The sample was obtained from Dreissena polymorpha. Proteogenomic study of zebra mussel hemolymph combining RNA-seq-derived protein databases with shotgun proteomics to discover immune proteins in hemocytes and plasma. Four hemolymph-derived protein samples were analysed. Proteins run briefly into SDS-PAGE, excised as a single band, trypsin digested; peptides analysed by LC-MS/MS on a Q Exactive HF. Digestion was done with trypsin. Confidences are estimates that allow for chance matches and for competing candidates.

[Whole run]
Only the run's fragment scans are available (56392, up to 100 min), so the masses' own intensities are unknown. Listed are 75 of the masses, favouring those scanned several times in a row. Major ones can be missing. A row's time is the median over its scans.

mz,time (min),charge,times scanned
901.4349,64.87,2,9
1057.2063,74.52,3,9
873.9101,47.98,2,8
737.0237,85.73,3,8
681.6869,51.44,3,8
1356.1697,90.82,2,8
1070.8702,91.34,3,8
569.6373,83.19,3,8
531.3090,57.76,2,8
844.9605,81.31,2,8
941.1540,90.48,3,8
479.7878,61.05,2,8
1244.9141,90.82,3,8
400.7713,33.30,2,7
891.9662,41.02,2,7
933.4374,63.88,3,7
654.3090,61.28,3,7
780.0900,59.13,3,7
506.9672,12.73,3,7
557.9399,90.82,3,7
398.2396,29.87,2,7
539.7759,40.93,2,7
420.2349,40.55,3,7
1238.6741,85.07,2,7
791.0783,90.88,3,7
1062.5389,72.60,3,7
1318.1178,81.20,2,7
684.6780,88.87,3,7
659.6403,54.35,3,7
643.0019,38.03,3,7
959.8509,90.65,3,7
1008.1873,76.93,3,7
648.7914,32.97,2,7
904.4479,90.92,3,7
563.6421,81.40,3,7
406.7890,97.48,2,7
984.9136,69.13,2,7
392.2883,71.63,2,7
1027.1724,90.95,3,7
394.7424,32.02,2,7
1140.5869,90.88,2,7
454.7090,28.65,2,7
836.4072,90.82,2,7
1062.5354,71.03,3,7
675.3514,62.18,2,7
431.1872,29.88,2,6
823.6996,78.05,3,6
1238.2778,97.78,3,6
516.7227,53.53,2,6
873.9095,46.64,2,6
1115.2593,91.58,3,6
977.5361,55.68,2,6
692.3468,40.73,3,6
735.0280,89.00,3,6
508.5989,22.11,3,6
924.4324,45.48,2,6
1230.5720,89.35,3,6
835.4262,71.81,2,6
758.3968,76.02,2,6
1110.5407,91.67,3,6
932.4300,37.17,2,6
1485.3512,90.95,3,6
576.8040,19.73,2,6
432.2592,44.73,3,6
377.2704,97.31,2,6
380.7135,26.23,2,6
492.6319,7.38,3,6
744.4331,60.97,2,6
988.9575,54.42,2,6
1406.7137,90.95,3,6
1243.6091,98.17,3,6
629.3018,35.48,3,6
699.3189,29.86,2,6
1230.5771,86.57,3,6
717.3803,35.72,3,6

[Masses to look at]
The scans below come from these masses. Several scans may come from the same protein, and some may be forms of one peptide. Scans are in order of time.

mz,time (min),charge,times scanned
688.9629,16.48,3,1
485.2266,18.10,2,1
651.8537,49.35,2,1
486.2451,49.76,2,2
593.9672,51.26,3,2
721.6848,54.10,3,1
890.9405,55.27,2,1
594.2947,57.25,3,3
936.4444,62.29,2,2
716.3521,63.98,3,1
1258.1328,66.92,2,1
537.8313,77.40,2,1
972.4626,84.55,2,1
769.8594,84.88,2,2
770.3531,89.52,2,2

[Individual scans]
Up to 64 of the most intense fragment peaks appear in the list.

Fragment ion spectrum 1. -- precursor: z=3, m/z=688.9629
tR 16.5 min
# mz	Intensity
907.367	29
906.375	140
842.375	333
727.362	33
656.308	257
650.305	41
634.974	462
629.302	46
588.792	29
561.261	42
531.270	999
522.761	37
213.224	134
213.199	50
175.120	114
Top candidate: no peptide assigned

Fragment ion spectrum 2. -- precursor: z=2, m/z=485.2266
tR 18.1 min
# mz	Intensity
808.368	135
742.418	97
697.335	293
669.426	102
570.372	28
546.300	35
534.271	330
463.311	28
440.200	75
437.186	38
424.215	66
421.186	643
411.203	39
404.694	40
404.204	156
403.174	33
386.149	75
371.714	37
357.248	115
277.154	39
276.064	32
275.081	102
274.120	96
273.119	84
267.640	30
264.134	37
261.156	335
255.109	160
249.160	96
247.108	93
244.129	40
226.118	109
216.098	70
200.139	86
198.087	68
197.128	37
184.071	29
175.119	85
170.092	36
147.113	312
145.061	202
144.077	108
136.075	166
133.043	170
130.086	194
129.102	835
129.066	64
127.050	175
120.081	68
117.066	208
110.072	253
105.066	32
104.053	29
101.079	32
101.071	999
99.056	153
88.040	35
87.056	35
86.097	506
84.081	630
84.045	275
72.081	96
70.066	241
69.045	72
Top candidate: GSQYIC(cam)NK
Estimated confidence: 0.99
Marked peaks: immonium Q-NH3 (84.045), immonium K-NH3 (84.081), immonium L/I (86.097), immonium N (87.056), immonium Q (101.071), a2 (117.066), b2-H2O (127.050), y1-H2O (129.102), y1-NH3 (130.086), immonium C(cam) (133.043), immonium Y (136.075), b2 (145.061), y1 (147.113), y2-NH3 (244.129), b3-H2O (255.109), y2 (261.156), y4 2+ (267.640), b3 (273.119), y3-H2O (403.174), y3 (421.186), int. YIC(cam) (437.186), y4 (534.271), y5 (697.335), y6-NH3 (808.368)

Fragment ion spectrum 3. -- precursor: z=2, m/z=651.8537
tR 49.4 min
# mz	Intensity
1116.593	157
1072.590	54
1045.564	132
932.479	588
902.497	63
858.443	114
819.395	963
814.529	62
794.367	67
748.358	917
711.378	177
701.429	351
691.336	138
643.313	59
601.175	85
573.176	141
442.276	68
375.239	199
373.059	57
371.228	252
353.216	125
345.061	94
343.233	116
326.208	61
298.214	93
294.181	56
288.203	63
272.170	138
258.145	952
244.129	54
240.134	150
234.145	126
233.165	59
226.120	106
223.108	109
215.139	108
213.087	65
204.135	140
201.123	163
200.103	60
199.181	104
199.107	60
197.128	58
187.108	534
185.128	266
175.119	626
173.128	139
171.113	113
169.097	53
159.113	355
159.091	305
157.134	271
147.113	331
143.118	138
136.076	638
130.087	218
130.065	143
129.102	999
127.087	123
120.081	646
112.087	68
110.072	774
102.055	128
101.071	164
Top candidate: SVALLAGSNDVTR
Estimated confidence: 0.99
Marked peaks: immonium R-NH3 (112.087), int. VA-CO (143.118), int. AL-CO (157.134), a2 (159.113), b2-H2O (169.097), int. VA (171.113), int. VT-CO (173.128), y1 (175.119), int. AL (185.128), b2 (187.108), int. VT (201.123), b3-H2O (240.134), b3 (258.145), int. ALL (298.214), a4 (343.233), b4-H2O (353.216), b4 (371.228), y3 (375.239), y6 (691.336), y7 (748.358), y8 (819.395), y9 (932.479), y10 (1045.564), y11 (1116.593)

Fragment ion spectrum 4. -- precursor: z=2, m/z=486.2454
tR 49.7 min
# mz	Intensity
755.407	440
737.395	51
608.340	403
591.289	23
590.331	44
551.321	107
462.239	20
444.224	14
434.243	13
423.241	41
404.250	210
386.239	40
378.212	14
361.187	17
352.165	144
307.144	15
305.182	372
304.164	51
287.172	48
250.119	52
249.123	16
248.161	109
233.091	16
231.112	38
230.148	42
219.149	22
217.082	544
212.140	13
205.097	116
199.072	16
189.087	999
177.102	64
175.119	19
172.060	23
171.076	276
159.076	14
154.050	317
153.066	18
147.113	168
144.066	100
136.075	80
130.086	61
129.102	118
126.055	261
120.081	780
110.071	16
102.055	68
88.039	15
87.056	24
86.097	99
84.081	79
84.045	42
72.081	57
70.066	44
Top candidate: SEFGFVGTK
Estimated confidence: 0.99
Marked peaks: immonium V (72.081), immonium E-H2O (84.045), immonium K-NH3 (84.081), immonium E (102.055), immonium F (120.081), y1-H2O (129.102), y1-NH3 (130.086), y1 (147.113), int. GT (159.076), int. FG-CO (177.102), a2 (189.087), b2-H2O (199.072), int. FG (205.097), b2 (217.082), y2-H2O (230.148), y2 (248.161), y3-H2O (287.172), int. GFV (304.164), y3 (305.182), int. FGF (352.165), int. GFVG (361.187), y7 2+ (378.212), y4-H2O (386.239), y4 (404.250), y5 (551.321), y6-H2O (590.331), y6 (608.340), y7-H2O (737.395), y7 (755.407)

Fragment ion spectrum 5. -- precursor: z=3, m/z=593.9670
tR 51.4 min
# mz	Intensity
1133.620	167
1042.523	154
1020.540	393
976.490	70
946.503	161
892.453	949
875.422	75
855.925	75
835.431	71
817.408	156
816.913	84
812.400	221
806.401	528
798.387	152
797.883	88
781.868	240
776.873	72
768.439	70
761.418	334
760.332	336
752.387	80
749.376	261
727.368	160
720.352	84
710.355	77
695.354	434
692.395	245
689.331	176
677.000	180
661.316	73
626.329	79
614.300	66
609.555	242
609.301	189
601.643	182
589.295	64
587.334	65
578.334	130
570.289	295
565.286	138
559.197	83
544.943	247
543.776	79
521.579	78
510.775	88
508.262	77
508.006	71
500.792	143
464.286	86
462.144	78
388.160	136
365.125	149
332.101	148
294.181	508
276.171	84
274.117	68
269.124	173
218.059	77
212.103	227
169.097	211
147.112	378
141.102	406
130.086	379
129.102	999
Top candidate: APNGC(cam)FLKGEQNGLFK
Estimated confidence: 0.99
Marked peaks: y1-H2O (129.102), y1-NH3 (130.086), a2 (141.102), y1 (147.112), b2 (169.097), int. PN (212.103), int. GC(cam) (218.059), int. PNG (269.124), y2-H2O (276.171), y2 (294.181), int. NGC(cam) (332.101), int. GC(cam)F (365.125), y4 (464.286), y9 2+ (510.775), y15 3+ (570.289), y5 (578.334), y13 2+ (749.376), b7 (760.332), y14-NH3 2+ (797.883), y14-NH3 2+ iso1 (798.387), y14 2+ (806.401), y7 (835.431), y8-NH3 (875.422), y8 (892.453), y9 (1020.540), y10 (1133.620)

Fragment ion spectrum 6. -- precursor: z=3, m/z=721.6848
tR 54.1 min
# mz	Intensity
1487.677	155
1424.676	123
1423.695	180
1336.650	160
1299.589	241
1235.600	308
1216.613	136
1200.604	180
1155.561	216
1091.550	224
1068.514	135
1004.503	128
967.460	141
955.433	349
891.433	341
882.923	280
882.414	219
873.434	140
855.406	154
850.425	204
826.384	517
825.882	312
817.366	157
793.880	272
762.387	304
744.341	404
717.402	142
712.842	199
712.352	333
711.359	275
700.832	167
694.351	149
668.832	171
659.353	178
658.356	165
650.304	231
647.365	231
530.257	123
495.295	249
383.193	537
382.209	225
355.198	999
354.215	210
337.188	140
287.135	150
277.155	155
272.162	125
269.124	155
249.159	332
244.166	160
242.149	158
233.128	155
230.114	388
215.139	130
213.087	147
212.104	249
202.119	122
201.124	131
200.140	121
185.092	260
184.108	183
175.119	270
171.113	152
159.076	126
Top candidate: QTGILYSTGSSLEDM(ox)NRFK
Estimated confidence: 0.99
Marked peaks: int. TG (159.076), int. GI (171.113), int. SL (201.124), a2 (202.119), b2-H2O (212.104), b2-NH3 (213.087), b2 (230.114), b3-H2O (269.124), int. TGI (272.162), y2-NH3 (277.155), b3 (287.135), b4-H2O (382.209), b4-NH3 (383.193), b5-H2O (495.295), y5-CH4SO (647.365), y11 2+ (650.304), b6-H2O (658.356), y12-CH4SO 2+ (668.832), y12 2+ (700.832), y5 (711.359), y13 2+ (744.341), y6-CH4SO (762.387), y14-CH4SO 2+ (793.880), y14-NH3 2+ (817.366), y14 2+ (825.882), y6 (826.384), y15 2+ (882.414), y15 2+ iso1 (882.923), y7-CH4SO (891.433), y7 (955.433), y17 2+ (967.460), y8 (1068.514), y9-CH4SO (1091.550), y9 (1155.561), y11-CH4SO (1235.600), y11 (1299.589), y12-CH4SO (1336.650), y13 (1487.677)

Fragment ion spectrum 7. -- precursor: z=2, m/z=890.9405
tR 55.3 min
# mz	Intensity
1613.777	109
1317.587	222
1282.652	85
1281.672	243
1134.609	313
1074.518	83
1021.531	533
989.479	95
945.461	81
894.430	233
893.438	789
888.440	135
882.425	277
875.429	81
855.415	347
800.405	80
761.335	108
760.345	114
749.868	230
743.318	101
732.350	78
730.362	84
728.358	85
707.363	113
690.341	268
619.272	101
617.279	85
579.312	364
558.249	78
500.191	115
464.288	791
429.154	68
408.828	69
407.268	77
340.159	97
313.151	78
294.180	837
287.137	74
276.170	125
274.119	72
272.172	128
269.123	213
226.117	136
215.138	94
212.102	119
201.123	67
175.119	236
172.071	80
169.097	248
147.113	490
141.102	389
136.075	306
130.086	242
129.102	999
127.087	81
Relative to scan 5, the neutral mass is about 0.99 Da heavier. The peaks in common include that scan's b2, b7, y1, y2 and y4. Shifted by that mass, divided by the ion's charge: scan 5's y5 to 579.312, y8 to 893.438, y9 to 1021.531, y10 to 1134.609, y13 2+ to 749.868.
Top candidate: APNGC(cam)FLKGEQN(deam)GLFK
Estimated confidence: 0.99
Marked peaks: y1-H2O (129.102), y1-NH3 (130.086), a2 (141.102), y1 (147.113), b2 (169.097), int. NG (172.071), int. PN (212.102), int. PNG (269.123), y2-H2O (276.170), y2 (294.180), b4 (340.159), y3 (407.268), int. PNGC(cam) (429.154), y4 (464.288), b5 (500.191), y5 (579.312), y6-NH3 (690.341), y6 (707.363), a7 (732.350), b7-NH3 (743.318), y13 2+ (749.868), b7 (760.345), y15 2+ (855.415), y8-H2O (875.429), p-NH3 2+ (882.425), b8 (888.440), y8 (893.438), b9 (945.461), y9 (1021.531), b10 (1074.518), y10 (1134.609), y11 (1281.672), b12 (1317.587)

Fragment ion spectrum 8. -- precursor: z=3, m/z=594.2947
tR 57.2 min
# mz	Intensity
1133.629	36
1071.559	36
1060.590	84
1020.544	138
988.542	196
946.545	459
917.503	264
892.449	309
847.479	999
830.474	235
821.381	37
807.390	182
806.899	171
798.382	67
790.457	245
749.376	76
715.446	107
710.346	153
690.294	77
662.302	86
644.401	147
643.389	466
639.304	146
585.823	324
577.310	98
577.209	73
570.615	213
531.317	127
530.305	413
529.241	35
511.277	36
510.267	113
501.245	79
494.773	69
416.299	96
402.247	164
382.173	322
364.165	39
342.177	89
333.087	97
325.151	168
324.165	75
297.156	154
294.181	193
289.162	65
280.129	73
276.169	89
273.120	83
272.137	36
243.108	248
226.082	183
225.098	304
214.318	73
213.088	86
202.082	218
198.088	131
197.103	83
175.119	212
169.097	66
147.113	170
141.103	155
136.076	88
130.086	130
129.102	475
The same neutral mass as scan 7, in a different charge state, but 2 min later. A modification may sit on another residue here, which would move the fragments between the two sites. The peaks in common include scan 7's b2, y1 and y2.
Top candidate: APN(deam)GC(cam)FLKGEQNGLFK
Estimated confidence: 0.90
Marked peaks: y1-H2O (129.102), y1-NH3 (130.086), a2 (141.103), y1 (147.113), b2 (169.097), y2-H2O (276.169), y2 (294.181), b10-H2O 2+ (529.241), y15 3+ (570.615), y13 2+ (749.376), y14-NH3 2+ (798.382), y14 2+ (806.899), y8 (892.449), y9 (1020.544), y10 (1133.629)

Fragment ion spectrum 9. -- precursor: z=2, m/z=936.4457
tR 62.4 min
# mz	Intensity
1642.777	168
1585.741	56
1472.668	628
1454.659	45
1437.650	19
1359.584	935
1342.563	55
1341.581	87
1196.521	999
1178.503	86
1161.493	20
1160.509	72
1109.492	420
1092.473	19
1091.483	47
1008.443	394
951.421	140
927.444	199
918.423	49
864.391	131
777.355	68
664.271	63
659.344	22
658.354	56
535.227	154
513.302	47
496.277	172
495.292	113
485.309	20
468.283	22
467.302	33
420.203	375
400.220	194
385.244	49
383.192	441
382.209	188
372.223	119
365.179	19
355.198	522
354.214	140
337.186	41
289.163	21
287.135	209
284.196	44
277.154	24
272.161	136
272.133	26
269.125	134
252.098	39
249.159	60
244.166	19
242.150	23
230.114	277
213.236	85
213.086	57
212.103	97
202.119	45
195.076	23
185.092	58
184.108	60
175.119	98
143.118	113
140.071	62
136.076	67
Relative to scan 6, this peptide measures about 291.16 Da lighter. Recurring here: scan 6's b2 and b3. Shifted by that mass: that scan's y5 to 420.203 (y3 here), y6 to 535.227 (y4 here), y7 to 664.271 (y5 here), y8 to 777.355 (y6 here), y9 to 864.391 (y7 here).
Top candidate: QTGILYSTGSSLEDMNR
Estimated confidence: 0.99
Marked peaks: immonium Y (136.076), y1 (175.119), a2 (202.119), b2-H2O (212.103), b2-NH3 (213.086), b2 (230.114), int. LY-CO (249.159), b3-H2O (269.125), y2-NH3 (272.133), int. TGI (272.161), int. LY (277.154), int. GIL (284.196), b3 (287.135), y2 (289.163), a4 (372.223), b4-H2O (382.209), b4-NH3 (383.192), int. TGIL (385.244), b4 (400.220), y3 (420.203), a5 (485.309), b5-H2O (495.292), b5-NH3 (496.277), b5 (513.302), y4 (535.227), b6-H2O (658.354), b6-NH3 (659.344), y5 (664.271), y6 (777.355), y7 (864.391), p-H2O 2+ (927.444), y8 (951.421), y9 (1008.443), y10-H2O (1091.483), y10-NH3 (1092.473), y10 (1109.492), y11-H2O (1178.503), y11 (1196.521), y12-H2O (1341.581), y12-NH3 (1342.563), y12 (1359.584), y13-H2O (1454.659), y13 (1472.668), y14 (1585.741), y15 (1642.777)

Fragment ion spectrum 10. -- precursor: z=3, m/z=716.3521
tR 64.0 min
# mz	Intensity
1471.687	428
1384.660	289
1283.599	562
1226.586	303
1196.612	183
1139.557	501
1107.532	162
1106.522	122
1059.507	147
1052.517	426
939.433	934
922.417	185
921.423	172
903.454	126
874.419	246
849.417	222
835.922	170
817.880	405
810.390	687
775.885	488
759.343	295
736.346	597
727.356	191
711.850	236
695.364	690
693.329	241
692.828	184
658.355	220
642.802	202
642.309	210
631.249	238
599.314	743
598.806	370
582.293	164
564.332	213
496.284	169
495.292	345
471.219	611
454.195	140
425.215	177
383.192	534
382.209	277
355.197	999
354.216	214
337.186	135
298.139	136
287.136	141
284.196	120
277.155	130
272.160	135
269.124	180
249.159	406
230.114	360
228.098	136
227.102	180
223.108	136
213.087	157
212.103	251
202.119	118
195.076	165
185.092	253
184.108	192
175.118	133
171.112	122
Relative to scan 6, the neutral mass is about 16.00 Da lighter. The peaks in common include scan 6's b2 and b3. Shifted by that mass: scan 6's y5 to 695.364, y6 to 810.390, y7 to 939.433, y8 to 1052.517, y9 to 1139.557.
Top candidate: QTGILYSTGSSLEDMNRFK
Estimated confidence: 0.99
Marked peaks: int. GI (171.112), a2 (202.119), b2-H2O (212.103), b2-NH3 (213.087), b2 (230.114), b3-H2O (269.124), int. TGI (272.160), y2-NH3 (277.155), int. GIL (284.196), b3 (287.136), b4-H2O (382.209), b4-NH3 (383.192), b5-H2O (495.292), b5-NH3 (496.284), y4 (564.332), y11 2+ (642.309), b6-H2O (658.355), y12 2+ (692.828), y12 2+ iso1 (693.329), y5 (695.364), y13 2+ (736.346), y6 (810.390), y14 2+ (817.880), y15 2+ (874.419), b9-H2O (903.454), y7-H2O (921.423), y7-NH3 (922.417), y7 (939.433), y8 (1052.517), y9 (1139.557), y10 (1226.586), y11 (1283.599), y12 (1384.660), y13 (1471.687)

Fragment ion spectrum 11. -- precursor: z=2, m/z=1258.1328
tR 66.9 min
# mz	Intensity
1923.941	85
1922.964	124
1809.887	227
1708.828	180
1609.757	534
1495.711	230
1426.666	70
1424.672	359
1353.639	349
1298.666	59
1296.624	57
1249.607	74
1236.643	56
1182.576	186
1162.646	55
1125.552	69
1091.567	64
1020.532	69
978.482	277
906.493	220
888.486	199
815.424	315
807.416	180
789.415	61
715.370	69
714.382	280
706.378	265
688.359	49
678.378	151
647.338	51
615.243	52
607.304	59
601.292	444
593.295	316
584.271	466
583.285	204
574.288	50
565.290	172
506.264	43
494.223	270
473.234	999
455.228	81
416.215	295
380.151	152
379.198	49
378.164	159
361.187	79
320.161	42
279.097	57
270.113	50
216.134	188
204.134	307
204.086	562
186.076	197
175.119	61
Top candidate: SKYDVLTVNAAGNGFYTIQGPDGK
Estimated confidence: 0.99
Marked peaks: y2 (204.134), b2 (216.134), int. YD (279.097), b3-H2O (361.187), int. YDV (378.164), b3 (379.198), y4 (416.215), y5-H2O (455.228), y5 (473.234), b4 (494.223), y6-H2O (583.285), y6-NH3 (584.271), b5 (593.295), y6 (601.292), a6 (678.378), b6-H2O (688.359), b6 (706.378), y7 (714.382), b7-H2O (789.415), b7 (807.416), y8 (815.424), b8-H2O (888.486), b8 (906.493), y9 (978.482), b9 (1020.532), b10 (1091.567), y10 (1125.552), y11 (1182.576), p-NH3 2+ (1249.607), y12 (1296.624), y13 (1353.639), y14 (1424.672), y15 (1495.711), y16 (1609.757), y17 (1708.828), y18 (1809.887), y19 (1922.964)

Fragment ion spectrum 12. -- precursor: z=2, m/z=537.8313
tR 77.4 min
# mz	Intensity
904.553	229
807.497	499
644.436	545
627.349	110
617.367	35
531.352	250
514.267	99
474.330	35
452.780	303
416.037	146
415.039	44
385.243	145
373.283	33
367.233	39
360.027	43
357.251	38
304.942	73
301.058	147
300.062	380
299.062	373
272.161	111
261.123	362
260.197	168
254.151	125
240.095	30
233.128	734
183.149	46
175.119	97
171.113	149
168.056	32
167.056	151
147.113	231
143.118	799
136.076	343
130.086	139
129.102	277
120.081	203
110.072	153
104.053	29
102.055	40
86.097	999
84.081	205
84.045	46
Top candidate: GLPYLGTLLK
Estimated confidence: 0.99
Marked peaks: immonium K-NH3 (84.081), immonium L/I (86.097), y1-H2O (129.102), y1-NH3 (130.086), immonium Y (136.076), a2 (143.118), y1 (147.113), b2 (171.113), int. PY-CO (233.128), int. LGT-H2O (254.151), y2 (260.197), int. PY (261.123), int. LGT (272.161), y3 (373.283), int. LGTL (385.243), y8 2+ (452.780), y4 (474.330), y5 (531.352), y6 (644.436), y7 (807.497), y8 (904.553)

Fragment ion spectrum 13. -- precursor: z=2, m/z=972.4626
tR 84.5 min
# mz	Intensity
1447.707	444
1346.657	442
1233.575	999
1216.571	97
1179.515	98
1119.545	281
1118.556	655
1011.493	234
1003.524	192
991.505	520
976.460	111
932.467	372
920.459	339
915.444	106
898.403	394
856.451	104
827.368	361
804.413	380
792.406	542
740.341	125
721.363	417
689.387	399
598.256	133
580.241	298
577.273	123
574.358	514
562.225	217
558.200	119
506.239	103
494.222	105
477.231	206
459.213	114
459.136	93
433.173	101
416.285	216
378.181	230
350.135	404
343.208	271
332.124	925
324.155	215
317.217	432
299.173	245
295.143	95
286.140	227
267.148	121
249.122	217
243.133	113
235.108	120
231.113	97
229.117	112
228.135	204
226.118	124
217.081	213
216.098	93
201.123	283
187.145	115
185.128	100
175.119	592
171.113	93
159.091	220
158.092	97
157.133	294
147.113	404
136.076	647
Top candidate: DSFFTIDWQDDGTVGIK
Estimated confidence: 0.90
Marked peaks: y1 (147.113), immonium W (159.091), int. GI (171.113), int. TV (201.123), int. ID (229.117), int. FT-H2O (231.113), int. SF (235.108), int. FT (249.122), int. FF-CO (267.148), int. FF (295.143), y3 (317.217), b3-H2O (332.124), b3 (350.135), y4 (416.285), y6 (574.358), b5-H2O (580.241), b5 (598.256), y7 (689.387), y8 (804.413), y9-NH3 (915.444), y9 (932.467), y10 (1118.556), y11 (1233.575), y12 (1346.657), y13 (1447.707)
Probable co-eluting peptide: DGILNDDIYC(cam)PPETSVLLASYAC(cam)QAK, charge 3, m/z 971.79; its peaks: b3 (286.140), y4 (506.239), y5 (577.273), y6 (740.341), y7 (827.368), y9 (1011.493)

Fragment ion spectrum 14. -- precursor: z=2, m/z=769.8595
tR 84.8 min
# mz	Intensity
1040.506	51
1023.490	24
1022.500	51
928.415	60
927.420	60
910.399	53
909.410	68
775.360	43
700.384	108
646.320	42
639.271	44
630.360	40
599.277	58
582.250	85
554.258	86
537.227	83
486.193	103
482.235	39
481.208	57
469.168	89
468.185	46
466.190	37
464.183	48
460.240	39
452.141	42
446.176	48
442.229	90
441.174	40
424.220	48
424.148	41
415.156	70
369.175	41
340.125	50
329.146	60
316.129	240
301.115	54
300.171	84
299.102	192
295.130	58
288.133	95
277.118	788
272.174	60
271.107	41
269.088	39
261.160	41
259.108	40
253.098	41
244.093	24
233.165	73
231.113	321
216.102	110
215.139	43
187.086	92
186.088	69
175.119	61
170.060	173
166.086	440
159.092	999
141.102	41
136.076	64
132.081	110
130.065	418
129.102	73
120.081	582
Top candidate: ANGNEIGSTTLWEF
Estimated confidence: 0.90
Marked peaks: immonium F (120.081), immonium W (159.092), y1 (166.086), b2 (186.088), int. TL (215.139), int. NE (244.093), int. LW-CO (272.174), y2-H2O (277.118), int. WE-CO (288.133), y2 (295.130), int. LW (300.171), int. GNE (301.115), int. WE (316.129), b4-NH3 (340.125), int. NGNE (415.156), b5-H2O (468.185), b5-NH3 (469.168), y3 (481.208), b5 (486.193), b6-NH3 (582.250), b6 (599.277), b7-NH3 (639.271), b10-H2O (927.420), b10-H2O iso1 (928.415), b11-H2O (1040.506)

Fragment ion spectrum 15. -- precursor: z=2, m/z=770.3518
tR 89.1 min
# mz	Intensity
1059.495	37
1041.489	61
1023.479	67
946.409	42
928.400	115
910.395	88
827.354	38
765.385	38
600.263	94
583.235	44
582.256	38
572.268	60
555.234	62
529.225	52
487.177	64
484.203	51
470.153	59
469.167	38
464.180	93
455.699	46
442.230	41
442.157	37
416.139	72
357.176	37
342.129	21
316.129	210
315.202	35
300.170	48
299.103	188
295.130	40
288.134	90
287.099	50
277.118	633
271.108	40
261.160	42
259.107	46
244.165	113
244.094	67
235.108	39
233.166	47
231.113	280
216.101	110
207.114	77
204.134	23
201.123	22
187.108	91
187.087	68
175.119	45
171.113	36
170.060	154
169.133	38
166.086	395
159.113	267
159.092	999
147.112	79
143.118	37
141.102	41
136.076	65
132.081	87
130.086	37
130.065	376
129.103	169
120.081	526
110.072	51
Compared with scan 14, this peptide measures about 0.98 Da heavier. Shared peaks include scan 14's y1 and y2. Moved by the same mass: scan 14's b5 to 487.177, b6 to 600.263.
Top candidate: AN(deam)GNEIGSTTLWEF
Estimated confidence: 0.95
Marked peaks: immonium F (120.081), int. IG-CO (143.118), immonium W (159.092), y1 (166.086), int. IG (171.113), a3 (216.101), b3 (244.094), y2-H2O (277.118), int. N(deam)GN (287.099), int. WE-CO (288.134), y2 (295.130), int. LW (300.170), int. WE (316.129), int. NEI (357.176), int. N(deam)GNE (416.139), b5-H2O (469.167), b5-NH3 (470.153), b5 (487.177), a6 (572.268), b6-H2O (582.256), b6-NH3 (583.235), b6 (600.263), b9-H2O (827.354), b10-H2O (928.400), b10 (946.409), b11-H2O (1041.489), b11 (1059.495)

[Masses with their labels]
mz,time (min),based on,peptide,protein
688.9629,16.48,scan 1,unknown,-
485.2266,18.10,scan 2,GSQYIC(cam)NK,Fascin (A0A9D4LMM8)
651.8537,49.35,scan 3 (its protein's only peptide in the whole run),SVALLAGSNDVTR,Alpha-2-macroglobulin bait region domain-containing protein (A0A9D4EAQ3) (rests on one peptide)
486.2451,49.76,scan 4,SEFGFVGTK,Fascin (A0A9D4LMM8)
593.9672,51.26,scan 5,APNGC(cam)FLKGEQNGLFK,Fascin (A0A9D4LMM8)
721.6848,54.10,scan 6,QTGILYSTGSSLEDM(ox)NRFK,Fascin (A0A9D4LMM8)
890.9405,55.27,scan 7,APNGC(cam)FLKGEQN(deam)GLFK,Fascin (A0A9D4LMM8)
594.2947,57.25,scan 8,APN(deam)GC(cam)FLKGEQNGLFK,Fascin (A0A9D4LMM8)
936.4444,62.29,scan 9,QTGILYSTGSSLEDMNR,Fascin (A0A9D4LMM8)
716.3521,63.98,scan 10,QTGILYSTGSSLEDMNRFK,Fascin (A0A9D4LMM8)
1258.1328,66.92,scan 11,SKYDVLTVNAAGNGFYTIQGPDGK,Fascin (A0A9D4LMM8)
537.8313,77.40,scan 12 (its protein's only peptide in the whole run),GLPYLGTLLK,Cytochrome P450 (A0A9D4MJJ3) (rests on one peptide)
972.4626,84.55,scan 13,DSFFTIDWQDDGTVGIK,Fascin (A0A9D4LMM8)
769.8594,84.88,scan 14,ANGNEIGSTTLWEF,Fascin (A0A9D4LMM8)
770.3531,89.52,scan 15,AN(deam)GNEIGSTTLWEF,Fascin (A0A9D4LMM8)

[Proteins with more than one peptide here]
- Scans 2, 4, 5, 6, 7, 8, 9, 10, 11, 13, 14 and 15: 8 peptides of Fascin (DPMN_023724, A0A9D4LMM8). These scans cover residues 334-350, 361-379, 392-432 and 465-494 of its 494 residues.